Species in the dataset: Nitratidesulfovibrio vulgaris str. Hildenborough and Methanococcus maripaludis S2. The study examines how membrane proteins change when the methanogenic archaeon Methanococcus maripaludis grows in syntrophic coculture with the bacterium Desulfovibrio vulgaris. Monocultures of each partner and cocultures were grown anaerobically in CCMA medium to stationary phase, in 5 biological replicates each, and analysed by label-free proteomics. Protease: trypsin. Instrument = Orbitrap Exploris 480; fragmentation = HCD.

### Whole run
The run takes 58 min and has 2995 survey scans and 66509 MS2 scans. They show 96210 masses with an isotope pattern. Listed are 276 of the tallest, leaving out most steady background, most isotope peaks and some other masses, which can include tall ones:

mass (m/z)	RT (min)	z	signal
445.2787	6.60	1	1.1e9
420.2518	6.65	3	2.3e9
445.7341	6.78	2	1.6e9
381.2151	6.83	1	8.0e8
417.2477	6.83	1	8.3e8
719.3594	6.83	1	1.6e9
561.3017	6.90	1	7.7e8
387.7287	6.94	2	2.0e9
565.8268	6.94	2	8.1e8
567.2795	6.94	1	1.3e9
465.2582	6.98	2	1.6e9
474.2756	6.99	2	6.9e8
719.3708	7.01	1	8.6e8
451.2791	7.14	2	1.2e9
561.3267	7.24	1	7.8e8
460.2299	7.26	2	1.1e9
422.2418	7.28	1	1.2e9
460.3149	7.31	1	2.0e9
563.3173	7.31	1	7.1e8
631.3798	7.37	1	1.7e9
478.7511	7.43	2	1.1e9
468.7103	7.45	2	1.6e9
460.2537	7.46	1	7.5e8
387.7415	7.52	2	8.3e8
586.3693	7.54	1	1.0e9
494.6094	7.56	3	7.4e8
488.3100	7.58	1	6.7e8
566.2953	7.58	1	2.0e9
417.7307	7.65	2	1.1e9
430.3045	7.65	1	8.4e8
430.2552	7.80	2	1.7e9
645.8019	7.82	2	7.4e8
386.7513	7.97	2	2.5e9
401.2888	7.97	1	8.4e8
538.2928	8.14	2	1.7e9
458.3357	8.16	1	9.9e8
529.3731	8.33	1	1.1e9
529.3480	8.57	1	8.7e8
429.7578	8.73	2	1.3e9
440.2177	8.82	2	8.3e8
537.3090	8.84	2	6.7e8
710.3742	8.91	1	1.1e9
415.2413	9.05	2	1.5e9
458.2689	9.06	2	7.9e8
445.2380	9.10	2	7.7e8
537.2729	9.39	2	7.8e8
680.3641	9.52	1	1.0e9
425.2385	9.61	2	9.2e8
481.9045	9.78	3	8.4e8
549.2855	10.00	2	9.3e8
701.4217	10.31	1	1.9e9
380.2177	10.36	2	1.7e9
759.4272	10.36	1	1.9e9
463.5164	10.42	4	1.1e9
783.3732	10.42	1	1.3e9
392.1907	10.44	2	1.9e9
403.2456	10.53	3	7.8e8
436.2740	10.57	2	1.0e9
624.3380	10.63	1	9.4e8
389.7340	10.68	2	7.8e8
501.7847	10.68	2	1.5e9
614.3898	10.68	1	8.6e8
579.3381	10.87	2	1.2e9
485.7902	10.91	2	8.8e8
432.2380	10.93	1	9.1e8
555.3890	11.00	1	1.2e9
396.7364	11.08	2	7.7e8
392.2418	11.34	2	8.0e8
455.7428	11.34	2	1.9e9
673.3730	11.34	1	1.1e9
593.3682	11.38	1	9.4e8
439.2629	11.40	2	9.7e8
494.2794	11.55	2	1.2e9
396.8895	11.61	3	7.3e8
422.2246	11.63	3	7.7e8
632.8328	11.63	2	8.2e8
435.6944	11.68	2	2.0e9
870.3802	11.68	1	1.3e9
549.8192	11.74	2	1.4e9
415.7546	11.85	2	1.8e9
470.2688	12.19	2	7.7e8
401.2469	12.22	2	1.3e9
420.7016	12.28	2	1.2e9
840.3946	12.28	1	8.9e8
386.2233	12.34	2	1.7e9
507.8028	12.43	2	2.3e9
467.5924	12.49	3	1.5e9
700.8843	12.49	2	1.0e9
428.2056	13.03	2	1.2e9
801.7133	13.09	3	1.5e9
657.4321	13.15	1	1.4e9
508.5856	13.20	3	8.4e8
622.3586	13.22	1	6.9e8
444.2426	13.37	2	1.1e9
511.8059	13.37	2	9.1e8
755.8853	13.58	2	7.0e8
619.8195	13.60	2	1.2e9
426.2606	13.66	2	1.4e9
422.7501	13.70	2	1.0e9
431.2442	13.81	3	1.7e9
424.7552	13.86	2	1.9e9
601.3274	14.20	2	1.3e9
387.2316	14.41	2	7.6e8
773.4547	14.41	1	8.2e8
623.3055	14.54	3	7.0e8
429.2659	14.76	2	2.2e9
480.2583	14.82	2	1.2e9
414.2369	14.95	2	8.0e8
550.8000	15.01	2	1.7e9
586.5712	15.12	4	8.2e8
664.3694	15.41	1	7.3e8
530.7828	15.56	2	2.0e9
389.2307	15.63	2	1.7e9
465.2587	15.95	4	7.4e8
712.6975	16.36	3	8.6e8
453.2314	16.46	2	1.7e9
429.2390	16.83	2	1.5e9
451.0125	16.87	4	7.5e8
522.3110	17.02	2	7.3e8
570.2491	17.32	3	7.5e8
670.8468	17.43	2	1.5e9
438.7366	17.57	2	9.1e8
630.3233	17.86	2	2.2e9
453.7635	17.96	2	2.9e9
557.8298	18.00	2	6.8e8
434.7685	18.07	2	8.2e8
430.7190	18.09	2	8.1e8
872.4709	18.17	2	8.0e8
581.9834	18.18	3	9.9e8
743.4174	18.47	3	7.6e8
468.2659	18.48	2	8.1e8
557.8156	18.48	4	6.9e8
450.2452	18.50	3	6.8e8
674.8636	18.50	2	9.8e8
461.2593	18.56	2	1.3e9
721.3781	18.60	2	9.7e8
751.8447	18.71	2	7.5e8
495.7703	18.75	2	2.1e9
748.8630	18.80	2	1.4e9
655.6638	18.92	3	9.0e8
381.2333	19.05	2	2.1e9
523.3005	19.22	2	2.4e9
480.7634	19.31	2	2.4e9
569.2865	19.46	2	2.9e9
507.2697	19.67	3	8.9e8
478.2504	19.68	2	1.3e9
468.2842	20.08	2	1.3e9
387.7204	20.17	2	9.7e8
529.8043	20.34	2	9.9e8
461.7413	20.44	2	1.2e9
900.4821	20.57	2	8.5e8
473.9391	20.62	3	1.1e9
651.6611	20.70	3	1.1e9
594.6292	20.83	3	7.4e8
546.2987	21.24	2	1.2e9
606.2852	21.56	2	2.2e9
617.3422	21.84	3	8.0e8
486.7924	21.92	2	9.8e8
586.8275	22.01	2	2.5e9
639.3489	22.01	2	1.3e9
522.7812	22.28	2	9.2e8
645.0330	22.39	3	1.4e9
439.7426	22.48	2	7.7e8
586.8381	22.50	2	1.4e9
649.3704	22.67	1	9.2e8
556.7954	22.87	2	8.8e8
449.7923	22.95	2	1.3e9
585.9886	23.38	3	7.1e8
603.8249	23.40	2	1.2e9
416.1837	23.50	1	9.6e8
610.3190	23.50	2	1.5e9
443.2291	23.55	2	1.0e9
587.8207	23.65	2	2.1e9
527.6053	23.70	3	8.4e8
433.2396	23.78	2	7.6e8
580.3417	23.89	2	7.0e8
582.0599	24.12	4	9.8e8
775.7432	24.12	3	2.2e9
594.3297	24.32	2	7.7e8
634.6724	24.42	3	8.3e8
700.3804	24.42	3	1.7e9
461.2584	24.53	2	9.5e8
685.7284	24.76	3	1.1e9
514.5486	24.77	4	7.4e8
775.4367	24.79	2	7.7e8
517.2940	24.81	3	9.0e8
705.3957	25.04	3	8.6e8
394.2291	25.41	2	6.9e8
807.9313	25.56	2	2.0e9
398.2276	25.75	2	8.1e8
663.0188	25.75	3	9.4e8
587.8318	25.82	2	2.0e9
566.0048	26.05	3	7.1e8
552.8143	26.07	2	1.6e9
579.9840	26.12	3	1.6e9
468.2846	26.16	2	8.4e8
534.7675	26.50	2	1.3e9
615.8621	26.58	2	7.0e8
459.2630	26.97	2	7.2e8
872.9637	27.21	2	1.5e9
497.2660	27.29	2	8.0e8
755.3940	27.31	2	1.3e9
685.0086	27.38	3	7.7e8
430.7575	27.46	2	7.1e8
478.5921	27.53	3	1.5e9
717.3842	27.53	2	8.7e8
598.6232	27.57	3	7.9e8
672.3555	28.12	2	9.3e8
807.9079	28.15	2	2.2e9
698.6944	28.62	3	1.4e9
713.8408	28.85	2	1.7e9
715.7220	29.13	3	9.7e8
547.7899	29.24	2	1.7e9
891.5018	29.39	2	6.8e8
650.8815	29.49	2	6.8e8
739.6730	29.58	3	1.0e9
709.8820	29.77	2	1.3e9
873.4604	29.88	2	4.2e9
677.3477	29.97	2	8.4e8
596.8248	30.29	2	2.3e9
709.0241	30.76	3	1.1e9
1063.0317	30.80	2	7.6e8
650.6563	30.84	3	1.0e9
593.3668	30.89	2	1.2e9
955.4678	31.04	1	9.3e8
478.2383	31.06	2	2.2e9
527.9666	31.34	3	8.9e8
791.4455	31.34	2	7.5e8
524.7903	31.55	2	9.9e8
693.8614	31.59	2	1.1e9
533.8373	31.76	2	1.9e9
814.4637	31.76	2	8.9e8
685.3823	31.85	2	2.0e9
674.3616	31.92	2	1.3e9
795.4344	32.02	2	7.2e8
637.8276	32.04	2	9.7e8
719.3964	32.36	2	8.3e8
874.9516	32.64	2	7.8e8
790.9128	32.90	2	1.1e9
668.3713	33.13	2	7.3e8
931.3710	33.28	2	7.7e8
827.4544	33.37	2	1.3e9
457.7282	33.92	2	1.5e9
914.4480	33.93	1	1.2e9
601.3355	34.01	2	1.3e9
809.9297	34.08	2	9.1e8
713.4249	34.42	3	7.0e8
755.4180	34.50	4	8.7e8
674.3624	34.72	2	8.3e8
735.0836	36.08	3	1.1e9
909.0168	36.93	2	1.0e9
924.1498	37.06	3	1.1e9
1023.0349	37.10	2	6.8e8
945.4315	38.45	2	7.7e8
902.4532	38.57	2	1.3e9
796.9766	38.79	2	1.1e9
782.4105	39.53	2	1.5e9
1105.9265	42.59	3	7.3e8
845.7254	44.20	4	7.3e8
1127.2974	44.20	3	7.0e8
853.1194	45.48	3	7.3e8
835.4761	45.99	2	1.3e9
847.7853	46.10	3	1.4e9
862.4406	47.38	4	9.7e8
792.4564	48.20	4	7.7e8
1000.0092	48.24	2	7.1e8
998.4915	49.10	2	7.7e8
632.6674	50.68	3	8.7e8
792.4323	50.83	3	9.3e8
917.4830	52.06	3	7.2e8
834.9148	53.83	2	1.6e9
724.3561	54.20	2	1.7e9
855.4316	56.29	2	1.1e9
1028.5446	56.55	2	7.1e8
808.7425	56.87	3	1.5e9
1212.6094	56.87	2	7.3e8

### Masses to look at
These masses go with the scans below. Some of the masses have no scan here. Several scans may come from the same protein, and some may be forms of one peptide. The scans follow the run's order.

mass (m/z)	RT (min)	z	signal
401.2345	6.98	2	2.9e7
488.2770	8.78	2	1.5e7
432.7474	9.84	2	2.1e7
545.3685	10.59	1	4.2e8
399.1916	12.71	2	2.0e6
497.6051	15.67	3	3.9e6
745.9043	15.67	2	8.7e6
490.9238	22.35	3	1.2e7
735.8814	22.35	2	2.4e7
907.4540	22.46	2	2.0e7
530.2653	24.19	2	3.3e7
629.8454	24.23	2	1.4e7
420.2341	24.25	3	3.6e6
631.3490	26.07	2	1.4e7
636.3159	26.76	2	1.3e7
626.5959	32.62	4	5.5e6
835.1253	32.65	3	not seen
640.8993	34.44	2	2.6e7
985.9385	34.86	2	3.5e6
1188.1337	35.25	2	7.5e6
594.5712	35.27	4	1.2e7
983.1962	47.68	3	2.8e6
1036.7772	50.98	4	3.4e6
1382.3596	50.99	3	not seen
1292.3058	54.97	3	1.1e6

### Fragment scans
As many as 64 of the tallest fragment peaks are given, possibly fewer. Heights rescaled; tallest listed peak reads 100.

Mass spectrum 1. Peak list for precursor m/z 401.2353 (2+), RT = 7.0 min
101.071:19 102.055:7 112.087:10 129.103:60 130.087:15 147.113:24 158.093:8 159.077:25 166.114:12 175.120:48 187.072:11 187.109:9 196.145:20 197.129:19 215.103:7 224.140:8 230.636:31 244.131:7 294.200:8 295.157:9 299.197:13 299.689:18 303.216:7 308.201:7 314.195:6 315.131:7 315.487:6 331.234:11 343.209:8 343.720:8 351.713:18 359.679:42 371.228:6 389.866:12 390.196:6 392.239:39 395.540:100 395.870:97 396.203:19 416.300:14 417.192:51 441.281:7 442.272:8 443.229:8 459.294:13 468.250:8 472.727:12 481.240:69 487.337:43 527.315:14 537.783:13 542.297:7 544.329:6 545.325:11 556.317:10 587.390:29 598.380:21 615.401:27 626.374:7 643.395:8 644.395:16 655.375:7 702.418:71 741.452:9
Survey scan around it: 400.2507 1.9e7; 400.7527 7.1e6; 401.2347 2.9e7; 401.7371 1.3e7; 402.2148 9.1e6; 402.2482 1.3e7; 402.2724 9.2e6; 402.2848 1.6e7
Labelled peaks: 101.071 is Q immonium, 112.087 is R-NH3 immonium, 158.093 is y1-NH3, 159.077 is a2, 175.120 is y1, 187.072 is b2, 299.689 is y5-NH3 2+, 303.216 is y2, 308.201 is y5 2+, 315.131 is b3, 343.720 is y6 2+, 416.300 is y3, 441.281 is int. QAIK, 481.240 is b5-H2O, 487.337 is y4, 615.401 is y5
Suggested sequence: DAQAIKR
How sure: confident, 99%
From: Hydroxymethylglutaryl-CoA synthase (MMP1211, Q6LXY3, Methanococcus maripaludis) (or a close relative)

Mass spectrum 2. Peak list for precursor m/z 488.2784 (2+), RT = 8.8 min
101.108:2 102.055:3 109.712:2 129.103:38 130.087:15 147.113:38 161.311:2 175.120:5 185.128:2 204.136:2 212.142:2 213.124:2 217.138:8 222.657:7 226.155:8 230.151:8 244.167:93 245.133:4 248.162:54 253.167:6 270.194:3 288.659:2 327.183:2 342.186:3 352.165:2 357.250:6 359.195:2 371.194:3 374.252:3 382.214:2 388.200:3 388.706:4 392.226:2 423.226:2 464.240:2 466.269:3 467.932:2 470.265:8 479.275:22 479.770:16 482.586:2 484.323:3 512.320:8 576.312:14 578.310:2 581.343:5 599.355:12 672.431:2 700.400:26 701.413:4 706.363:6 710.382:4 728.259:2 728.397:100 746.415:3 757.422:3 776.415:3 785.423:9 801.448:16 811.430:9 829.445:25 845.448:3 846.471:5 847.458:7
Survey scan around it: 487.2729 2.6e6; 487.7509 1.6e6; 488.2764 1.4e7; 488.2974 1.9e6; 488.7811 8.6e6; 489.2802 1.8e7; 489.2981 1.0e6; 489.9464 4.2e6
Labelled peaks: 101.108 is K immonium, 102.055 is E immonium, 129.103 is y1-H2O, 130.087 is y1-NH3, 147.113 is y1, 230.151 is y2-H2O, 248.162 is y2, 253.167 is b2-NH3, 270.194 is b2, 359.195 is y3-H2O, 382.214 is b3-NH3, 423.226 is y7-NH3 2+, 464.240 is y4, 479.275 is precursor-H2O 2+, 479.770 is precursor-NH3 2+, 484.323 is a4, 512.320 is b4, 581.343 is b5-H2O, 599.355 is b5, 700.400 is a6, 706.363 is y6, 710.382 is b6-H2O, 728.397 is b6, 801.448 is a7, 811.430 is b7-H2O, 829.445 is b7, 845.448 is y7-NH3
Suggested sequence: LRELSETK
How sure: confident, 98%
From: A-type ATP synthase subunit C (atpC, Q6LYE9, Methanococcus maripaludis)

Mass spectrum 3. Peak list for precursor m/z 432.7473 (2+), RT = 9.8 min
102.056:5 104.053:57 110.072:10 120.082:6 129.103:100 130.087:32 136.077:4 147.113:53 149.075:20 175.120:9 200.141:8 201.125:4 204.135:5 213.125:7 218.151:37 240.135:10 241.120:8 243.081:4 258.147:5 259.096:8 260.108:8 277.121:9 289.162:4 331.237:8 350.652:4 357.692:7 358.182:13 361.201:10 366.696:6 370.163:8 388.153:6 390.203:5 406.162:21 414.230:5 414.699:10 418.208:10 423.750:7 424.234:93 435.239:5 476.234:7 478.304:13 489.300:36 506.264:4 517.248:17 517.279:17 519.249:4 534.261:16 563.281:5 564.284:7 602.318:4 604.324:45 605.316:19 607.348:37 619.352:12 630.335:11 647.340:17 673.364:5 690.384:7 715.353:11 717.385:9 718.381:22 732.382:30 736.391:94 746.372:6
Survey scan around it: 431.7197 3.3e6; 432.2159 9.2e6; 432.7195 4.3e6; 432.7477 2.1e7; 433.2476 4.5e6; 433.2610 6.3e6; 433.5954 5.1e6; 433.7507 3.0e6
Labelled peaks: 102.056 is E immonium, 120.082 is F immonium, 129.103 is y1-H2O, 130.087 is y1-NH3, 147.113 is y1, 200.141 is y2-H2O, 201.125 is y2-NH3, 218.151 is y2, 240.135 is b2-H2O, 241.120 is b2-NH3, 258.147 is b2, 259.096 is int. EE, 277.121 is int. EF, 331.237 is y3, 370.163 is b3-NH3, 388.153 is int. EEF-H2O, 390.203 is int. EFI, 406.162 is int. EEF, 424.234 is precursor-NH3 2+, 478.304 is y4, 506.264 is a4, 519.249 is int. EEFI, 534.261 is b4, 607.348 is y5, 619.352 is a5, 647.340 is b5, 690.384 is a6, 718.381 is b6, 736.391 is y6
Suggested sequence: KEEFIAK
How sure: confident, 99%
From: Hydroxymethylglutaryl-CoA synthase (MMP1211, Q6LXY3, Methanococcus maripaludis)

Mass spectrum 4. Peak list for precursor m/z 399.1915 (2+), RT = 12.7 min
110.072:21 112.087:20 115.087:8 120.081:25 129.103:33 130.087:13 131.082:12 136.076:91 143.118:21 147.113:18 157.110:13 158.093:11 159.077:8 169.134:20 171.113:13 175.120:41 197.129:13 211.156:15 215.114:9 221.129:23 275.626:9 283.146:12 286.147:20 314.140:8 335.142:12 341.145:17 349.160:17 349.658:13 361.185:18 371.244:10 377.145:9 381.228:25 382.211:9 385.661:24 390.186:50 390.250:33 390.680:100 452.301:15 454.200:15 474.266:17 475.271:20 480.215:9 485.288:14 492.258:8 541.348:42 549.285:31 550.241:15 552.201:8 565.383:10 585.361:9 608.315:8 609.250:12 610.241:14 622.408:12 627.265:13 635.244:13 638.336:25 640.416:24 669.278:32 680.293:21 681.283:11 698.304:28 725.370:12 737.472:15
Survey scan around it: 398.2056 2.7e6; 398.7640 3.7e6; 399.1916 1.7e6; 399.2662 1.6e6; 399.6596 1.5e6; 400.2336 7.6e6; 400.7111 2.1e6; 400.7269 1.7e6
Labelled peaks: none
Suggested sequence: none found
Some peaks fit a peptide that may have been co-isolated: RVPVLGR, charge 2, m/z 398.76; its peaks: 175.120 is y1, 452.301 is b4, 541.348 is y5, 565.383 is b5, 622.408 is b6, 640.416 is y6

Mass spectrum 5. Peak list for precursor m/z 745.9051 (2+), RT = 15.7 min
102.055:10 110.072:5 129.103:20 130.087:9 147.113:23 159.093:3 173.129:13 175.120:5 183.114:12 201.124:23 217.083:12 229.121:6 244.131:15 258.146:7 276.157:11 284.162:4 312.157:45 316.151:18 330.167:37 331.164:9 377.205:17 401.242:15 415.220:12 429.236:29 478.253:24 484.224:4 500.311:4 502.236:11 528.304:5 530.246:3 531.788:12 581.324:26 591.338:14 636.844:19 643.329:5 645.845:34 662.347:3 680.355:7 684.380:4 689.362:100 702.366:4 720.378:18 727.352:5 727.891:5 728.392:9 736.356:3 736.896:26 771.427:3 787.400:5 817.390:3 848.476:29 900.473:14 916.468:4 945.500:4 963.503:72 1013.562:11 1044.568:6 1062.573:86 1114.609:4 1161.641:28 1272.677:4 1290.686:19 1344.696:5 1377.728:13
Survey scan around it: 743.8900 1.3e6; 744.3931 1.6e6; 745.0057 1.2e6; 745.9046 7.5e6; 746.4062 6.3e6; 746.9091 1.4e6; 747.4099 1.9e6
Labelled peaks: 102.055 is E immonium, 129.103 is y1-H2O, 130.087 is y1-NH3, 147.113 is y1, 173.129 is a2, 183.114 is b2-H2O, 201.124 is b2, 217.083 is int. SE, 229.121 is int. EV, 244.131 is int. DK, 258.146 is y2-H2O, 276.157 is y2, 312.157 is b3-H2O, 316.151 is int. SEV, 330.167 is b3, 377.205 is y3, 401.242 is a4, 415.220 is int. SEVV, 429.236 is b4, 478.253 is y4, 500.311 is a5, 528.304 is b5, 531.788 is y9 2+, 581.324 is y10 2+, 591.338 is y5, 636.844 is y11-H2O 2+, 643.329 is b6, 645.845 is y11 2+, 680.355 is y12-H2O 2+, 689.362 is y12 2+, 702.366 is y6-H2O, 720.378 is y6, 736.896 is precursor-H2O 2+, 771.427 is b7, 848.476 is y7, 900.473 is b8, 945.500 is y8-H2O, 963.503 is y8, 1013.562 is b9, 1044.568 is y9-H2O, 1062.573 is y9, 1114.609 is b10, 1161.641 is y10, 1272.677 is y11-H2O, 1290.686 is y11, 1344.696 is b12, 1377.728 is y12
Suggested sequence: ISEVVDKEITTEK
How sure: confident, 99%
From: Hydroxymethylglutaryl-CoA synthase (MMP1211, Q6LXY3, Methanococcus maripaludis)

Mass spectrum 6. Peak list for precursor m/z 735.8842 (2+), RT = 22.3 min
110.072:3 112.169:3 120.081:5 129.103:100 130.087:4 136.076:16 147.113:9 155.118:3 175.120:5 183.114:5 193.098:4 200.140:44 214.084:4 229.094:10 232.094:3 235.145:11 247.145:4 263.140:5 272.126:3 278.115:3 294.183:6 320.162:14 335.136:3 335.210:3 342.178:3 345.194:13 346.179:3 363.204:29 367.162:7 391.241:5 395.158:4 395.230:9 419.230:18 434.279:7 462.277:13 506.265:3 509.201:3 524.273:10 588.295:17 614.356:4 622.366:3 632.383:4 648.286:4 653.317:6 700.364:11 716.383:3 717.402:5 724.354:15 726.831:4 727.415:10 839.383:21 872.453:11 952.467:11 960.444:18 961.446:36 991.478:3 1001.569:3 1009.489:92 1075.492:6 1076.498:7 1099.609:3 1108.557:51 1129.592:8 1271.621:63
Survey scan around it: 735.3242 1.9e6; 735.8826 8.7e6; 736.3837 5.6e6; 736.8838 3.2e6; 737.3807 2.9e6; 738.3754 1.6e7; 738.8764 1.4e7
Labelled peaks: 120.081 is F immonium, 129.103 is y1-H2O, 130.087 is y1-NH3, 136.076 is Y immonium, 147.113 is y1, 183.114 is b2-NH3, 200.140 is b2, 235.145 is int. YV-CO, 263.140 is int. YV, 294.183 is y2, 320.162 is int. YVG, 335.210 is a3, 345.194 is b3-H2O, 346.179 is b3-NH3, 363.204 is b3, 395.230 is y3, 434.279 is a4, 462.277 is b4, 506.265 is y4-H2O, 524.273 is y4, 632.383 is b6, 653.317 is y5, 700.364 is y12 2+, 724.354 is y6, 839.383 is y7, 952.467 is y8, 991.478 is y9-H2O, 1009.489 is y9, 1108.557 is y10, 1271.621 is y11
Suggested sequence: AKYVGLDAEETFK
How sure: confident, 99%
From: A-type ATP synthase subunit C (atpC, Q6LYE9, Methanococcus maripaludis)

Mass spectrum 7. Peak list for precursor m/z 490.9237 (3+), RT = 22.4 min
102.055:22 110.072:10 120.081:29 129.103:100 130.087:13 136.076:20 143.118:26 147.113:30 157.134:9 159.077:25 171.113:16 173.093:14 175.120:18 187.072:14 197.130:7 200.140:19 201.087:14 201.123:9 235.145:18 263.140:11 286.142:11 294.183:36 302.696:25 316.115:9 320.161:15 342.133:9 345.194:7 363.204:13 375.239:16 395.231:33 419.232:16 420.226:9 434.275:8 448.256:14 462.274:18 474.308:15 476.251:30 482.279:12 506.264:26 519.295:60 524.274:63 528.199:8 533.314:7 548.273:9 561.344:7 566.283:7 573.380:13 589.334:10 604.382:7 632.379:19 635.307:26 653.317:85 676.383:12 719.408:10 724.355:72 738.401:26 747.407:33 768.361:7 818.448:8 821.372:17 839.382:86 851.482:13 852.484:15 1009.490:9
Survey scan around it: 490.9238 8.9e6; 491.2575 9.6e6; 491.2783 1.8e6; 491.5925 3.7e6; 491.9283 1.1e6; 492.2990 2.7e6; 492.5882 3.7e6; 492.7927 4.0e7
Same neutral mass as scan 6, in a different charge state and at about the same time. Recurring here: that scan's y1, y2, y3, y4, y5, y6, y7 and y9.
Labelled peaks: 102.055 is E immonium, 120.081 is F immonium, 129.103 is y1-H2O, 130.087 is y1-NH3, 136.076 is Y immonium, 143.118 is int. GL-CO, 147.113 is y1, 159.077 is int. DA-CO, 171.113 is int. GL, 173.093 is int. AE-CO, 187.072 is int. DA, 200.140 is b2, 201.087 is int. AE, 235.145 is int. YV-CO, 263.140 is int. YV, 286.142 is int. GLD, 294.183 is y2, 316.115 is int. DAE, 320.161 is int. YVG, 345.194 is b3-H2O, 363.204 is b3, 395.231 is y3, 434.275 is a4, 448.256 is int. KYVG, 462.274 is b4, 506.264 is y4-H2O, 519.295 is b5, 524.274 is y4, 604.382 is a6, 632.379 is b6, 635.307 is y5-H2O, 653.317 is y5, 719.408 is a7, 724.355 is y6, 747.407 is b7, 818.448 is b8, 821.372 is y7-H2O, 839.382 is y7, 1009.490 is y9
Suggested sequence: AKYVGLDAEETFK
How sure: confident, 99%
From: A-type ATP synthase subunit C (atpC, Q6LYE9, Methanococcus maripaludis)

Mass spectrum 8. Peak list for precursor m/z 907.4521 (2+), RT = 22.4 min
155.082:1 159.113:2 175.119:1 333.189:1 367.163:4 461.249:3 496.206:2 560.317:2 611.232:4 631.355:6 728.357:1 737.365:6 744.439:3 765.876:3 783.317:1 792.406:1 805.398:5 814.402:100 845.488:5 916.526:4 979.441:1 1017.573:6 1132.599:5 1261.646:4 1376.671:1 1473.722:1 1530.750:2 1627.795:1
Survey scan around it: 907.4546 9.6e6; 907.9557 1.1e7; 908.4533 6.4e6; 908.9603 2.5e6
Labelled peaks: 155.082 is int. PG, 159.113 is a2, 175.119 is y1, 333.189 is y3, 367.163 is int. PGPD, 461.249 is y4, 496.206 is int. PGPDE, 560.317 is y5, 611.232 is int. PGPDED, 631.355 is y6, 728.357 is y14-H2O 2+, 737.365 is y14 2+, 744.439 is y7, 765.876 is y15 2+, 805.398 is y16-H2O 2+, 814.402 is y16 2+, 845.488 is y8, 916.526 is y9, 1017.573 is y10, 1132.599 is y11, 1261.646 is y12, 1376.671 is y13, 1473.722 is y14, 1530.750 is y15, 1627.795 is y16
Suggested sequence: SVPGPDEDTATIAVQSAR
How sure: confident, 99%
From: Hydroxymethylglutaryl-CoA synthase (MMP1211, Q6LXY3, Methanococcus maripaludis)

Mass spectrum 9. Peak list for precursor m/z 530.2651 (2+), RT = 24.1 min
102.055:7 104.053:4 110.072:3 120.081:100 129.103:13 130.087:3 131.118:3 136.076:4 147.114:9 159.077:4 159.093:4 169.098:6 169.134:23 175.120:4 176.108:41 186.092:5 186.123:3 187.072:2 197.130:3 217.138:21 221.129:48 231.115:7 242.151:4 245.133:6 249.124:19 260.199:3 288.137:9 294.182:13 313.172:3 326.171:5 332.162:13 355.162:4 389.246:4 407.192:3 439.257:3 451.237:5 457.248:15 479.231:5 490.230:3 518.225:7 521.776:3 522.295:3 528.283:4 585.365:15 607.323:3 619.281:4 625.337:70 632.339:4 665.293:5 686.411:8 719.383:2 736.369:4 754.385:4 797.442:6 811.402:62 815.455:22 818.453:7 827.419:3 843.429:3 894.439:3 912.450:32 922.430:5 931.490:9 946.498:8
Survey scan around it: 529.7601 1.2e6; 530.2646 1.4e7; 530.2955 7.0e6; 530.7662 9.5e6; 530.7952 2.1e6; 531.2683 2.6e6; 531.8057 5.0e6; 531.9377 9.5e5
Labelled peaks: 102.055 is E immonium, 120.081 is F immonium, 129.103 is y1-H2O, 130.087 is y1-NH3, 136.076 is Y immonium, 147.114 is y1, 159.077 is int. TG, 169.098 is int. PA, 187.072 is int. GE, 221.129 is a2, 231.115 is b2-H2O, 249.124 is b2, 288.137 is b3-H2O, 294.182 is y2, 313.172 is y5 2+, 332.162 is int. PAY, 355.162 is int. GEPA, 457.248 is y3, 479.231 is int. PAYF, 528.283 is y4, 625.337 is y5, 736.369 is y6-H2O, 754.385 is y6, 811.402 is y7, 894.439 is y8-H2O, 912.450 is y8
Suggested sequence: FTGEPAYFK
How sure: confident, 99%
From: Hydroxymethylglutaryl-CoA synthase (MMP1211, Q6LXY3, Methanococcus maripaludis) (or a close relative)

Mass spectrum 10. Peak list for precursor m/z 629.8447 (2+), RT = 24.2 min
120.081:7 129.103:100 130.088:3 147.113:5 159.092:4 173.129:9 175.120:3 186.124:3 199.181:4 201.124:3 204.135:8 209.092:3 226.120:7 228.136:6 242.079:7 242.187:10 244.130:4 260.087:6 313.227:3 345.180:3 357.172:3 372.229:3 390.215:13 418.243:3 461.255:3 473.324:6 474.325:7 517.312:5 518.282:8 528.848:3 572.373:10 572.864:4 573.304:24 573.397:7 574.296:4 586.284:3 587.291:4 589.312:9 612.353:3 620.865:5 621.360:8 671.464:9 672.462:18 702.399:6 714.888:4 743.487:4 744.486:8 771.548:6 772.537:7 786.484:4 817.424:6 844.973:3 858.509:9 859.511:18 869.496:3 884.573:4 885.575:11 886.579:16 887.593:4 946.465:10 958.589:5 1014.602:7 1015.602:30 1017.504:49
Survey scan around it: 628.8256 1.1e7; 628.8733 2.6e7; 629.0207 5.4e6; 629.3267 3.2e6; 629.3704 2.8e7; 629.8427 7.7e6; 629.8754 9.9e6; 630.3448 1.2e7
Labelled peaks: 129.103 is y1-H2O, 130.088 is y1-NH3, 147.113 is y1, 159.092 is W immonium, 186.124 is y2-H2O, 204.135 is y2, 242.187 is b2, 313.227 is b3, 390.215 is y3, 461.255 is y4, 573.304 is y11 2+, 589.312 is y6, 702.399 is y7, 817.424 is y8, 946.465 is y9, 1017.504 is y10
Suggested sequence: IKAEDIAGAWGK
How sure: confident, 99%
From: Hydroxymethylglutaryl-CoA synthase (MMP1211, Q6LXY3, Methanococcus maripaludis) (or a close relative)
Apparently also in the isolation window: DKGVDLIVVGSR, charge 2, m/z 629.37; its peaks: 175.120 is y1, 244.130 is b2, 418.243 is y4, 517.312 is y5, 858.509 is y8, 1014.602 is y10

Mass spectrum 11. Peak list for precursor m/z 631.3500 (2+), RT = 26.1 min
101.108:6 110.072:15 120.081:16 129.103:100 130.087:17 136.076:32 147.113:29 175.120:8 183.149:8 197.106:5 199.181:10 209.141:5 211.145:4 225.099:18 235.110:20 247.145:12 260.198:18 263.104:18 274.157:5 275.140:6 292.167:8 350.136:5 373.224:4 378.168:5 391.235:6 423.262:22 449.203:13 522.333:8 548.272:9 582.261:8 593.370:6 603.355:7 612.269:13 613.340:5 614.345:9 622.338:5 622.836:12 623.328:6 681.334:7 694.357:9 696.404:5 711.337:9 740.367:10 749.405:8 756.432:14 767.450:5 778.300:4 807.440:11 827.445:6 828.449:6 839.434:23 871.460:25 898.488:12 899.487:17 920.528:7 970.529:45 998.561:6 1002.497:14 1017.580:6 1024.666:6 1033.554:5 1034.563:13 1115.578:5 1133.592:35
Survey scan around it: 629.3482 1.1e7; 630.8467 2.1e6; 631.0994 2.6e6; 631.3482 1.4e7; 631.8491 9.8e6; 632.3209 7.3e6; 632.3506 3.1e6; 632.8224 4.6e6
Labelled peaks: 101.108 is a1, 129.103 is y1-H2O, 130.087 is y1-NH3, 136.076 is Y immonium, 147.113 is y1, 235.110 is int. YA, 260.198 is y2, 274.157 is b2-H2O, 275.140 is b2-NH3, 292.167 is b2, 350.136 is int. DYA, 373.224 is b3-H2O, 378.168 is int. YVD, 391.235 is b3, 423.262 is y3, 449.203 is int. VDYA, 522.333 is y4, 593.370 is y5, 622.338 is precursor-H2O 2+, 622.836 is precursor-NH3 2+, 740.367 is b6, 756.432 is y6, 839.434 is b7, 871.460 is y7, 970.529 is y8, 1002.497 is b8, 1115.578 is b9, 1133.592 is y9
Suggested sequence: KYVDYAVYLK
How sure: confident, 99%
From: Hydroxymethylglutaryl-CoA synthase (MMP1211, Q6LXY3, Methanococcus maripaludis) (or a close relative)

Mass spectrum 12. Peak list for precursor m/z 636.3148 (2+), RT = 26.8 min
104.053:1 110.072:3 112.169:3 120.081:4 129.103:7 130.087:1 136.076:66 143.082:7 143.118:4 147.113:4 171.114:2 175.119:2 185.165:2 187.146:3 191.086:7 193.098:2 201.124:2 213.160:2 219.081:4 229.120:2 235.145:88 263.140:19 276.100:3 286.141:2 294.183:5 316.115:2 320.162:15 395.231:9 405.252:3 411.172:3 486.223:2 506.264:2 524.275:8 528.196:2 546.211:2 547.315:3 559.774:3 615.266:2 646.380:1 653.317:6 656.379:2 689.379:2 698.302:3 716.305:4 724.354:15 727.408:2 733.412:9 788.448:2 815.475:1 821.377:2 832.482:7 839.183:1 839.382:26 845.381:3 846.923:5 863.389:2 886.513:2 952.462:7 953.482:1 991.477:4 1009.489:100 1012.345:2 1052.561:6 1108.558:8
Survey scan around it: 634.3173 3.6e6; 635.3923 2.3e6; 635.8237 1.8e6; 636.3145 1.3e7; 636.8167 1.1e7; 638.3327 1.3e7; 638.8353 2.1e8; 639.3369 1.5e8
Relative to scan 7, the neutral mass is about 199.13 Da lighter. Recurring here: that scan's y1, y2, y3, y4, y5, y6, y7 and y9. Shifted by that mass: that scan's b4 to 263.140 (b2 here), b5 to 320.162 (b3 here).
Labelled peaks: 120.081 is F immonium, 129.103 is y1-H2O, 130.087 is y1-NH3, 136.076 is Y immonium, 143.118 is int. GL-CO, 147.113 is y1, 171.114 is int. GL, 201.124 is int. LD-CO, 229.120 is int. LD, 235.145 is a2, 263.140 is b2, 286.141 is int. GLD, 294.183 is y2, 316.115 is int. DAE, 320.162 is b3, 395.231 is y3, 506.264 is y4-H2O, 524.275 is y4, 653.317 is y5, 724.354 is y6, 821.377 is y7-H2O, 839.382 is y7, 952.462 is y8, 991.477 is y9-H2O, 1009.489 is y9, 1108.558 is y10
Suggested sequence: YVGLDAEETFK
How sure: confident, 99%
From: A-type ATP synthase subunit C (atpC, Q6LYE9, Methanococcus maripaludis)

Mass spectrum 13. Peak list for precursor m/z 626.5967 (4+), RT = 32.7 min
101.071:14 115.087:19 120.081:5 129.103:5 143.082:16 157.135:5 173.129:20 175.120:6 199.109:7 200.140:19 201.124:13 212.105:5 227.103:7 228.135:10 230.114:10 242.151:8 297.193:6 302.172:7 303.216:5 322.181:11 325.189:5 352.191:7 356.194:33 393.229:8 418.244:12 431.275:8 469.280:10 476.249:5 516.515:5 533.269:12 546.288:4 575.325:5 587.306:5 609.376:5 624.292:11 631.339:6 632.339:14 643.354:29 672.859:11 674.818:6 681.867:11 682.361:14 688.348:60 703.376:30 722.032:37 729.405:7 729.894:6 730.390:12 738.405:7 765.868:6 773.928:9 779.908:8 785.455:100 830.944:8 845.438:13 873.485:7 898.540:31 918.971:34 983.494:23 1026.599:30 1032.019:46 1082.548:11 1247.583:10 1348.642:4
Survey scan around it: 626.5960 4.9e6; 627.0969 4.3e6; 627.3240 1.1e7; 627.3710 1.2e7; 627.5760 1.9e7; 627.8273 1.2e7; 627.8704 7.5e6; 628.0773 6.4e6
Labelled peaks: 101.071 is Q immonium, 129.103 is y1-H2O, 157.135 is a2, 303.216 is y2, 322.181 is y6 2+, 431.275 is y4, 631.339 is b11 2+, 643.354 is y6, 672.859 is b12-H2O 2+, 681.867 is b12 2+, 729.405 is b13-H2O 2+, 729.894 is b13-NH3 2+, 730.390 is y7, 738.405 is b13 2+, 773.928 is b14 2+, 830.944 is b15 2+
Suggested sequence: ALDIHLAHVYQTLANISPDGARK
How sure: fairly confident, 90%
From: A-type ATP synthase subunit C (atpC, Q6LYE9, Methanococcus maripaludis)
Apparently also in the isolation window: AASITPEFMTRLDEAGIAVDDRK, charge 4, m/z 627.33; its peaks: 143.082 is b2, 230.114 is b3, 418.244 is y3, 533.269 is y4, 632.339 is y5, 703.376 is y6, 873.485 is y8

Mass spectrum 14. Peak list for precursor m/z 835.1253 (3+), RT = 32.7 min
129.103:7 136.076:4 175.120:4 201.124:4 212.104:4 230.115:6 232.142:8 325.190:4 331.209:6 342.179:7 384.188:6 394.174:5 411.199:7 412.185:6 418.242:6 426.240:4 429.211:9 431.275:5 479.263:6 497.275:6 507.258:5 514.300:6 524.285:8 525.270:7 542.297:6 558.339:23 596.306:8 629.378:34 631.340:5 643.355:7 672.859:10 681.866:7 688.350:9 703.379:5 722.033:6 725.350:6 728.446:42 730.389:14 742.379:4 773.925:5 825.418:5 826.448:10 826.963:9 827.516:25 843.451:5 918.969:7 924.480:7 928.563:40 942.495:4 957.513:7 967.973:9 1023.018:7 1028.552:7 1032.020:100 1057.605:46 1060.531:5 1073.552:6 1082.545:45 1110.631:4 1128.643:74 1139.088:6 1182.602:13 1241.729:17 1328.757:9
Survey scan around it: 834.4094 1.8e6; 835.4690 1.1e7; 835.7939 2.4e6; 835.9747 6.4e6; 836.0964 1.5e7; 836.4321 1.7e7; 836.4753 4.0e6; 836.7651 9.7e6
The same neutral mass as scan 13, at another charge and at about the same time. The peaks in common include scan 13's b11 2+, b12 2+, b14 2+, y4, y6 and y7.
Labelled peaks: 129.103 is y1-H2O, 136.076 is Y immonium, 431.275 is y4, 479.263 is y9 2+, 631.340 is b11 2+, 643.355 is y6, 672.859 is b12-H2O 2+, 681.866 is b12 2+, 730.389 is y7, 773.925 is b14 2+, 826.448 is y8-NH3, 957.513 is y9, 1028.552 is y10
Suggested sequence: ALDIHLAHVYQTLANISPDGARK
How sure: fairly confident, 90%
From: A-type ATP synthase subunit C (atpC, Q6LYE9, Methanococcus maripaludis)
Apparently also in the isolation window: LGGNSLAETVVAGGIVGR, charge 2, m/z 835.47; its peaks: 175.120 is y1, 232.142 is y2, 331.209 is y3, 342.179 is b4, 429.211 is b5, 542.297 is b6, 558.339 is y6, 629.378 is y7, 728.446 is y8, 742.379 is b8, 827.516 is y9, 928.563 is y10, 942.495 is b10, 1057.605 is y11, 1128.643 is y12, 1241.729 is y13, 1328.757 is y14

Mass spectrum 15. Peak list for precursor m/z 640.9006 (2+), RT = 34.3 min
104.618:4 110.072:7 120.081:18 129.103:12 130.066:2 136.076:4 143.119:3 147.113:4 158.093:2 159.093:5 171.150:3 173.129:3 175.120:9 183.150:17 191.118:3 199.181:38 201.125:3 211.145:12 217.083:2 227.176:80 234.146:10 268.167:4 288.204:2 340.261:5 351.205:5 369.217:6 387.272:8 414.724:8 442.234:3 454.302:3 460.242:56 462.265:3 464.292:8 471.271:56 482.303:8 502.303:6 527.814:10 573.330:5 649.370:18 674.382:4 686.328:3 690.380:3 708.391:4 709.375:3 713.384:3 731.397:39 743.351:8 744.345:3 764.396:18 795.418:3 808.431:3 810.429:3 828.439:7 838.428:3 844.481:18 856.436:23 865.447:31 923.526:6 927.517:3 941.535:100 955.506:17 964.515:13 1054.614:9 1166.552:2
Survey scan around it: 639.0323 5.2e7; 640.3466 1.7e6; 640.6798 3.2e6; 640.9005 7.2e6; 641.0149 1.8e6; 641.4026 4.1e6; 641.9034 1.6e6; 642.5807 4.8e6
Labelled peaks: 129.103 is y1-H2O, 147.113 is y1, 183.150 is int. IP-CO, 199.181 is a2, 211.145 is int. IP, 217.083 is int. ES, 227.176 is b2, 234.146 is y2, 268.167 is int. PLG, 340.261 is b3, 369.217 is int. PLGT, 442.234 is y4-H2O, 460.242 is y4, 462.265 is y9-H2O 2+, 471.271 is y9 2+, 482.303 is int. PLGTI, 527.814 is y10 2+, 573.330 is y5, 713.384 is y7-H2O, 731.397 is y7, 844.481 is y8, 923.526 is y9-H2O, 941.535 is y9, 1054.614 is y10
Suggested sequence: LLIPLGTIPESK
How sure: confident, 99%
From: A-type ATP synthase subunit C (atpC, Q6LYE9, Methanococcus maripaludis)

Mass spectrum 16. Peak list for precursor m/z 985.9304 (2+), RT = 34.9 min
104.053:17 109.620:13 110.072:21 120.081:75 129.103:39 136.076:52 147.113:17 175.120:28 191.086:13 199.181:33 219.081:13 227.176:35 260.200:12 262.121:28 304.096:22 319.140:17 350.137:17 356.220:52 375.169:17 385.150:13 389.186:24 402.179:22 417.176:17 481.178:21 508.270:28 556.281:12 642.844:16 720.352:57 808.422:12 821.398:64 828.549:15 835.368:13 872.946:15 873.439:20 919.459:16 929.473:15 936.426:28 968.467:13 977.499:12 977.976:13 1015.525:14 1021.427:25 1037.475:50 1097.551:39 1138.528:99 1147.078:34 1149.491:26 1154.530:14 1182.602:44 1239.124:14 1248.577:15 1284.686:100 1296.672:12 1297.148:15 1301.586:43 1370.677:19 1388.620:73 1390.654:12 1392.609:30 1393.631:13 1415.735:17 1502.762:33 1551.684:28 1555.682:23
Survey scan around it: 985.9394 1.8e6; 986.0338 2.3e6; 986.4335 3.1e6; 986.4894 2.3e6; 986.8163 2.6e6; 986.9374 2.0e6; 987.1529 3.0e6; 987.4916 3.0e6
Labelled peaks: 120.081 is F immonium, 136.076 is Y immonium, 175.120 is y1, 262.121 is b2, 319.140 is b3, 402.179 is b4-H2O, 508.270 is y3, 720.352 is y5, 821.398 is y6, 936.426 is y7, 1037.475 is y8, 1138.528 is y9, 1301.586 is y10, 1388.620 is y11, 1551.684 is y12
Suggested sequence: FNGTYSYTTDTPDFWR
How sure: fairly confident, 90%
From: Hydroxymethylglutaryl-CoA synthase (MMP1211, Q6LXY3, Methanococcus maripaludis) (or a close relative)
Apparently also in the isolation window: IIEISMPDEDGRLEILK, charge 2, m/z 986.03; its peaks: 147.113 is y1, 227.176 is b2, 260.200 is y2, 356.220 is b3, 1284.686 is y11, 1415.735 is y12, 1502.762 is y13

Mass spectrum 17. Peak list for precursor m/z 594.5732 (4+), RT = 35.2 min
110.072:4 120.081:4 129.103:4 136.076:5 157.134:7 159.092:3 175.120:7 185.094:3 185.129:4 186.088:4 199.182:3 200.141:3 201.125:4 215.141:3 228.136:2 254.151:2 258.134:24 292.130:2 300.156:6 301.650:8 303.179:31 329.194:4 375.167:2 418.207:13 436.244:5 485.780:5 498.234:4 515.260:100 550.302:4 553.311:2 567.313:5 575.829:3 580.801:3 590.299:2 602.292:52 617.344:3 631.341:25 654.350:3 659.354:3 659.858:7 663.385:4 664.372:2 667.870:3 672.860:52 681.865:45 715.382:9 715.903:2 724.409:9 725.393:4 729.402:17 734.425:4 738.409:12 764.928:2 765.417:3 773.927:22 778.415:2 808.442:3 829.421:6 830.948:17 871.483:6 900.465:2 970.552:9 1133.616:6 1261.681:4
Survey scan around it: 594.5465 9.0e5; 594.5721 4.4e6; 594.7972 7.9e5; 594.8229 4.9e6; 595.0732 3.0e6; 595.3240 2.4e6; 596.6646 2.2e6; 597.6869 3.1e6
Relative to scan 14, this peptide measures about 128.09 Da lighter. The peaks in common include scan 14's b11 2+, b12 2+ and b14 2+. Moved by the same mass: that scan's y4 to 303.179 (y3 here), y6 to 515.260 (y5 here), y7 to 602.292 (y6 here), y9 to 829.421 (y8 here), y10 to 900.465 (y9 here).
Labelled peaks: 110.072 is H immonium, 136.076 is Y immonium, 157.134 is a2, 175.120 is y1, 185.094 is int. SP, 185.129 is b2, 186.088 is int. AN, 200.141 is int. NI-CO, 201.125 is int. IS, 215.141 is int. TL, 228.136 is int. NI, 258.134 is y5 2+, 292.130 is int. YQ, 300.156 is b3, 301.650 is y6 2+, 303.179 is y3, 418.207 is y4, 436.244 is b8 2+, 485.780 is b9 2+, 498.234 is y5-NH3, 515.260 is y5, 550.302 is b5, 567.313 is b10 2+, 602.292 is y6, 631.341 is b11 2+, 663.385 is b6, 672.860 is b12-H2O 2+, 681.865 is b12 2+, 715.382 is y7, 729.402 is b13-H2O 2+, 734.425 is b7, 738.409 is b13 2+, 764.928 is b14-H2O 2+, 765.417 is b14-NH3 2+, 773.927 is b14 2+, 829.421 is y8, 830.948 is b15 2+, 871.483 is b8, 900.465 is y9, 970.552 is b9, 1133.616 is b10, 1261.681 is b11
Suggested sequence: ALDIHLAHVYQTLANISPDGAR
How sure: confident, 99%
From: A-type ATP synthase subunit C (atpC, Q6LYE9, Methanococcus maripaludis)

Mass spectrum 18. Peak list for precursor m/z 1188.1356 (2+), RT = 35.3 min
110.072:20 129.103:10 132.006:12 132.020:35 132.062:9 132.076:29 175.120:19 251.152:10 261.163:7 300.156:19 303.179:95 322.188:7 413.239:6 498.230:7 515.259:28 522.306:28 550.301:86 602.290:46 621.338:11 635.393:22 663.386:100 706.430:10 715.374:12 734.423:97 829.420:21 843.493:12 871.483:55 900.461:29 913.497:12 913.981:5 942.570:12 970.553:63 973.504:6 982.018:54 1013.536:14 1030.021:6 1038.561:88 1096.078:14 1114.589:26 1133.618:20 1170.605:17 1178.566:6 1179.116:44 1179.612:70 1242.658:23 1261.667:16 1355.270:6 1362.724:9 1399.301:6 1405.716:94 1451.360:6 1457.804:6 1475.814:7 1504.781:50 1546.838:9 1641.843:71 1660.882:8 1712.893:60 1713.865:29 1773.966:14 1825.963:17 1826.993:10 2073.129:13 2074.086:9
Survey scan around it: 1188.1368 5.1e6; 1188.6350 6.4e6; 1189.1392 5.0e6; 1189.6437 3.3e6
Same neutral mass as scan 17, at another charge and at about the same time. The peaks in common include scan 17's b11, y1, y3, y5, y6, y7, y8 and y9.
Labelled peaks: 110.072 is H immonium, 175.120 is y1, 251.152 is int. IH, 300.156 is b3, 303.179 is y3, 322.188 is int. HLA, 413.239 is b4, 498.230 is y5-NH3, 515.259 is y5, 522.306 is a5, 550.301 is b5, 602.290 is y6, 635.393 is a6, 663.386 is b6, 706.430 is a7, 715.374 is y7, 734.423 is b7, 829.420 is y8, 843.493 is a8, 871.483 is b8, 900.461 is y9, 913.497 is y17 2+, 970.553 is b9, 973.504 is y18-NH3 2+, 982.018 is y18 2+, 1013.536 is y10, 1038.561 is y19 2+, 1096.078 is y20 2+, 1114.589 is y11, 1133.618 is b10, 1179.116 is precursor-H2O 2+, 1179.612 is precursor-NH3 2+, 1242.658 is y12, 1261.667 is b11, 1362.724 is b12, 1405.716 is y13, 1457.804 is b13-H2O, 1475.814 is b13, 1504.781 is y14, 1546.838 is b14, 1641.843 is y15, 1660.882 is b15, 1712.893 is y16, 1773.966 is b16, 1825.963 is y17
Suggested sequence: ALDIHLAHVYQTLANISPDGAR
How sure: confident, 99%
From: A-type ATP synthase subunit C (atpC, Q6LYE9, Methanococcus maripaludis)

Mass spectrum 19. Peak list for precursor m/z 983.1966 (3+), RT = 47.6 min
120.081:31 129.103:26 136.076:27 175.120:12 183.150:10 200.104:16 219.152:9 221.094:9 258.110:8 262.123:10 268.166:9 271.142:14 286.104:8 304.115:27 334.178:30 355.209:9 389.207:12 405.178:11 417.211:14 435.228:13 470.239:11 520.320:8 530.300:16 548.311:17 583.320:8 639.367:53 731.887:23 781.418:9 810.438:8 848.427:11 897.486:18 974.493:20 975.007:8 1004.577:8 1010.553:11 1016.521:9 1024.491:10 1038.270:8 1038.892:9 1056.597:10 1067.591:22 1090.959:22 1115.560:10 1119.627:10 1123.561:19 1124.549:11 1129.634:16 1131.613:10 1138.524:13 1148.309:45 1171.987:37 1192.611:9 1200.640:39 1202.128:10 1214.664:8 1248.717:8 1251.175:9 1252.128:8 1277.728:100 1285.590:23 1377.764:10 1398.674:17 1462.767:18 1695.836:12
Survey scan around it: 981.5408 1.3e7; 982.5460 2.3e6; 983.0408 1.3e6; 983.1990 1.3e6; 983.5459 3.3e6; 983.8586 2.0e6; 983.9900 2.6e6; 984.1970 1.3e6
Labelled peaks: 129.103 is y1-H2O, 136.076 is Y immonium, 221.094 is b2, 268.166 is int. AVP, 334.178 is b3, 355.209 is y3, 470.239 is y4, 520.320 is a5, 530.300 is b5-H2O, 548.311 is b5, 583.320 is y5, 639.367 is y12 2+, 897.486 is y8, 1067.591 is y10, 1200.640 is y23 2+, 1251.175 is y24 2+, 1277.728 is y12
Suggested sequence: YGLLTPYLGNTYSGAVPLGLSNILDHAK
How sure: fairly confident, 90%
From: Hydroxymethylglutaryl-CoA synthase (MMP1211, Q6LXY3, Methanococcus maripaludis) (or a close relative)

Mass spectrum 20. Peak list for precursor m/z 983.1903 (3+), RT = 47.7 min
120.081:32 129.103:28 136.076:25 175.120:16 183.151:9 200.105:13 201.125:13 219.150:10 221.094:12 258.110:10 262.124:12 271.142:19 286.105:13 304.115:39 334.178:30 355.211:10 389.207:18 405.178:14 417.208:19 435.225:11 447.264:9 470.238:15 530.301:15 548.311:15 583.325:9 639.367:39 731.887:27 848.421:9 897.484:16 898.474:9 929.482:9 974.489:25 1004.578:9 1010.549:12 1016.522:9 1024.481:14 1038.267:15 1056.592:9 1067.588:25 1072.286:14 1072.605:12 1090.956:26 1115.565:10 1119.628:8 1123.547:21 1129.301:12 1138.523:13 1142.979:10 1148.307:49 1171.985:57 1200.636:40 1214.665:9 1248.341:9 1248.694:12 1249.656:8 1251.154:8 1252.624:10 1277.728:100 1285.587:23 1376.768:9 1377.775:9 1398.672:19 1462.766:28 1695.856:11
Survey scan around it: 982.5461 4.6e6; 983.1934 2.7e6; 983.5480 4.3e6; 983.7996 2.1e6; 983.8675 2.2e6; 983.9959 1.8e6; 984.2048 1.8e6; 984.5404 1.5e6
Same precursor as scan 19 and at about the same time. Recurring here: that scan's y4, y5, y8, y10, y12, y12 2+, y23 2+ and y24 2+.
Labelled peaks: 129.103 is y1-H2O, 136.076 is Y immonium, 201.125 is y2-NH3, 221.094 is b2, 334.178 is b3, 355.211 is y3, 447.264 is b4, 470.238 is y4, 530.301 is b5-H2O, 548.311 is b5, 583.325 is y5, 639.367 is y12 2+, 897.484 is y8, 1067.588 is y10, 1200.636 is y23 2+, 1251.154 is y24 2+, 1277.728 is y12
Suggested sequence: YGLLTPYLGNTYSGAVPLGLSNILDHAK
How sure: fairly confident, 90%
From: Hydroxymethylglutaryl-CoA synthase (MMP1211, Q6LXY3, Methanococcus maripaludis) (or a close relative)

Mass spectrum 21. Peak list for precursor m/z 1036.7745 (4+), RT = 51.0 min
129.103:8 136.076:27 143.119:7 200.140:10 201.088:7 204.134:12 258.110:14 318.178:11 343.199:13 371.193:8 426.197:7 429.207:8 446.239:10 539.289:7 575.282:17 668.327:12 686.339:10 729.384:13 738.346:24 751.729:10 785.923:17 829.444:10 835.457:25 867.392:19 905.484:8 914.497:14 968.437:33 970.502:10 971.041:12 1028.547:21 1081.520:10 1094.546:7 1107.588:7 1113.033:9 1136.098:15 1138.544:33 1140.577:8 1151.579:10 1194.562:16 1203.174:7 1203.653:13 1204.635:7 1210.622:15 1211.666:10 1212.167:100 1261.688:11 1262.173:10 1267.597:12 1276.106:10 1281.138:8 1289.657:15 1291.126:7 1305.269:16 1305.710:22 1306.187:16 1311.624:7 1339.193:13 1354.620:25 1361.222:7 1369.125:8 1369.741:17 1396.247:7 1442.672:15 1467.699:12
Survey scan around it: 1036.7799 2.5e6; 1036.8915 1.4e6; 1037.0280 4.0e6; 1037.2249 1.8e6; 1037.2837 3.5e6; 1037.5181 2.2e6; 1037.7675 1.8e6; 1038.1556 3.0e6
Labelled peaks: 129.103 is y1-H2O, 136.076 is Y immonium, 204.134 is y2, 258.110 is int. EQ, 318.178 is y3, 429.207 is y4-NH3, 446.239 is y4, 575.282 is y5, 729.384 is b12 2+, 738.346 is y6, 785.923 is b13 2+, 829.444 is b7, 835.457 is b14 2+, 867.392 is y7, 905.484 is b16-H2O 2+, 914.497 is b16 2+, 968.437 is y8, 971.041 is b17 2+, 1028.547 is b18 2+, 1081.520 is y9, 1107.588 is b20 2+, 1136.098 is b21 2+, 1138.544 is y10, 1194.562 is y23 2+, 1267.597 is y11, 1281.138 is b24-NH3 2+, 1289.657 is b24 2+, 1339.193 is b25 2+, 1354.620 is y12, 1467.699 is y13
Suggested sequence: LRELSETKEIEEIVSALDGTGYSGVLSEGLTEYEQNGK
How sure: confident, 99%
From: A-type ATP synthase subunit C (atpC, Q6LYE9, Methanococcus maripaludis)

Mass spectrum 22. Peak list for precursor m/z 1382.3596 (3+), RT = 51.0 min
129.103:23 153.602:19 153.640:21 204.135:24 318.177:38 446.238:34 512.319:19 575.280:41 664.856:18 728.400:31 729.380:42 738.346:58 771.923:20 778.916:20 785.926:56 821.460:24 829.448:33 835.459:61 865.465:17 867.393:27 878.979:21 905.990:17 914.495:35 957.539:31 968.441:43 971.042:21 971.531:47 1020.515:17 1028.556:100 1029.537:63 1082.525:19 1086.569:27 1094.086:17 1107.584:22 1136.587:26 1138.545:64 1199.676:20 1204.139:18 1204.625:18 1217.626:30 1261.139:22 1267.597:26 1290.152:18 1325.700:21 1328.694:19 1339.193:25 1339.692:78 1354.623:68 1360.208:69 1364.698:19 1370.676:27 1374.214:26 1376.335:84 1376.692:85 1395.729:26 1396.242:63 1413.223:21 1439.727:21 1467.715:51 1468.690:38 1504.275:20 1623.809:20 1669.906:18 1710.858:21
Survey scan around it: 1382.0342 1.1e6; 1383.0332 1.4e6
Labelled peaks: 129.103 is y1-H2O, 204.135 is y2, 318.177 is y3, 446.238 is y4, 512.319 is b4, 575.280 is y5, 664.856 is b11 2+, 728.400 is b6, 729.380 is b12 2+, 738.346 is y6, 785.926 is b13 2+, 829.448 is b7, 835.459 is b14 2+, 867.393 is y7, 878.979 is b15 2+, 905.990 is b16-NH3 2+, 914.495 is b16 2+, 957.539 is b8, 968.441 is y8, 971.042 is b17 2+, 1028.556 is b18 2+, 1086.569 is b9, 1107.584 is b20 2+, 1138.545 is y10, 1199.676 is b10, 1217.626 is b22 2+, 1261.139 is b23 2+, 1267.597 is y11, 1328.694 is b11, 1339.193 is b25 2+, 1339.692 is b25 2+ isotope, 1354.623 is y12, 1376.335 is precursor-NH3 3+, 1395.729 is b26 2+, 1396.242 is b26 2+ isotope, 1439.727 is b12-H2O, 1467.715 is y13, 1623.809 is y15, 1669.906 is b14, 1710.858 is y16
Suggested sequence: LRELSETKEIEEIVSALDGTGYSGVLSEGLTEYEQNGK as its M+1 isotope
How sure: confident, 99%
From: A-type ATP synthase subunit C (atpC, Q6LYE9, Methanococcus maripaludis)

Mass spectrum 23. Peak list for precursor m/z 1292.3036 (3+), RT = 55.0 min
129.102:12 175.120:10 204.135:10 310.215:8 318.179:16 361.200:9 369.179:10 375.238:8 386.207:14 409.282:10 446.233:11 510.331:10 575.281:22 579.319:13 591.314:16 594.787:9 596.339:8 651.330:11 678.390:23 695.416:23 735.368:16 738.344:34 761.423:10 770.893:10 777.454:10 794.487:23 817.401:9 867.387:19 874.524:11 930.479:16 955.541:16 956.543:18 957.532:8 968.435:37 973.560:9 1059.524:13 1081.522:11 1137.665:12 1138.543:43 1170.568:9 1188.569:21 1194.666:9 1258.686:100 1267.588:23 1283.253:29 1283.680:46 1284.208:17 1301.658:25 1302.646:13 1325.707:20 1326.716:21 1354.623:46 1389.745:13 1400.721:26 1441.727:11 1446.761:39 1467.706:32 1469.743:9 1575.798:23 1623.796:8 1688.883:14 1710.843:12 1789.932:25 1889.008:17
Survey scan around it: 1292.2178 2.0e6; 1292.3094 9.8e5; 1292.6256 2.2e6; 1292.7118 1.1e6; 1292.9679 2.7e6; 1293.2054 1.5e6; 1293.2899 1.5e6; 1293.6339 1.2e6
Against scan 21, this peptide measures about 269.18 Da lighter. Shared peaks include scan 21's y6, y7, y8, y9, y10, y11, y12 and y13. Shifted by that mass, divided by the ion's charge: scan 21's b12 2+ to 594.787 (b10 2+ here), b13 2+ to 651.330 (b11 2+ here).
Labelled peaks: 129.102 is y1-H2O, 204.135 is y2, 318.179 is y3, 446.233 is y4, 575.281 is y5, 594.787 is b10 2+, 651.330 is b11 2+, 735.368 is b13-H2O 2+, 738.344 is y6, 770.893 is b14-H2O 2+, 817.401 is b7, 867.387 is y7, 930.479 is b8, 968.435 is y8, 1059.524 is b9, 1081.522 is y9, 1138.543 is y10, 1170.568 is b10-H2O, 1188.569 is b10, 1267.588 is y11, 1301.658 is b11, 1354.623 is y12, 1400.721 is b12, 1467.706 is y13, 1469.743 is b13-H2O, 1623.796 is y15, 1710.843 is y16
Suggested sequence: ELSETKEIEEIVSALDGTGYSGVLSEGLTEYEQNGK
How sure: confident, 99%
From: A-type ATP synthase subunit C (atpC, Q6LYE9, Methanococcus maripaludis)
Apparently also in the isolation window: QGVTPLVVTLEGMPMGVLAVTDTVR, charge 2, m/z 1292.21; its peaks: 175.120 is y1, 375.238 is y3, 386.207 is b4, 591.314 is y5, 596.339 is b6, 695.416 is b7, 761.423 is y7, 794.487 is b8, 1258.686 is y12, 1446.761 is y14, 1575.798 is y15, 1688.883 is y16, 1789.932 is y17, 1889.008 is y18

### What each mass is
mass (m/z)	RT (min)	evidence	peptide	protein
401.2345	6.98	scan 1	DAQAIKR	MMP1211 (or a close relative)
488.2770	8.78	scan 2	LRELSETK	atpC
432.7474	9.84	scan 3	KEEFIAK	MMP1211
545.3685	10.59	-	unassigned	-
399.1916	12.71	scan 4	unassigned	-
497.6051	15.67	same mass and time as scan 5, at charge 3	ISEVVDKEITTEK	MMP1211
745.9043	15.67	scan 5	ISEVVDKEITTEK	MMP1211
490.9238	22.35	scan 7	AKYVGLDAEETFK	atpC
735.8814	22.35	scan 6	AKYVGLDAEETFK	atpC
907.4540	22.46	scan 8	SVPGPDEDTATIAVQSAR	MMP1211
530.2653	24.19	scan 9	FTGEPAYFK	MMP1211 (or a close relative)
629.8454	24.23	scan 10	IKAEDIAGAWGK	MMP1211 (or a close relative)
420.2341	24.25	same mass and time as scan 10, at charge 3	IKAEDIAGAWGK	MMP1211 (or a close relative)
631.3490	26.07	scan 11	KYVDYAVYLK	MMP1211 (or a close relative)
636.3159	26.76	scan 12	YVGLDAEETFK	atpC
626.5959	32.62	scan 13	ALDIHLAHVYQTLANISPDGARK	atpC
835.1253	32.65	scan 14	ALDIHLAHVYQTLANISPDGARK	atpC
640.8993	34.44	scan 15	LLIPLGTIPESK	atpC
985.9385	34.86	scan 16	FNGTYSYTTDTPDFWR	MMP1211 (or a close relative)
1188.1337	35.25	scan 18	ALDIHLAHVYQTLANISPDGAR	atpC
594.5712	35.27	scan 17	ALDIHLAHVYQTLANISPDGAR	atpC
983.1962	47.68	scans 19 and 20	YGLLTPYLGNTYSGAVPLGLSNILDHAK	MMP1211 (or a close relative)
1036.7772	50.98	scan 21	LRELSETKEIEEIVSALDGTGYSGVLSEGLTEYEQNGK	atpC
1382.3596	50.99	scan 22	LRELSETKEIEEIVSALDGTGYSGVLSEGLTEYEQNGK as its M+1 isotope	atpC
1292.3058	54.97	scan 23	ELSETKEIEEIVSALDGTGYSGVLSEGLTEYEQNGK	atpC

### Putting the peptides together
- Scans 1, 3, 5, 8, 9, 10, 11, 16, 19 and 20: 9 peptides of Hydroxymethylglutaryl-CoA synthase (MMP1211, Q6LXY3, Methanococcus maripaludis). These scans cover residues 18-36, 44-61, 169-191, 204-212, 261-288, 315-327 and 333-342 of its 349 residues. 6 of the peptides could also come from a close relative.
- Scans 2, 6, 7, 12, 13, 14, 15, 17, 18, 21, 22 and 23: 8 peptides of A-type ATP synthase subunit C (atpC, Q6LYE9, Methanococcus maripaludis). These scans cover residues 109-131 and 151-213 of its 391 residues.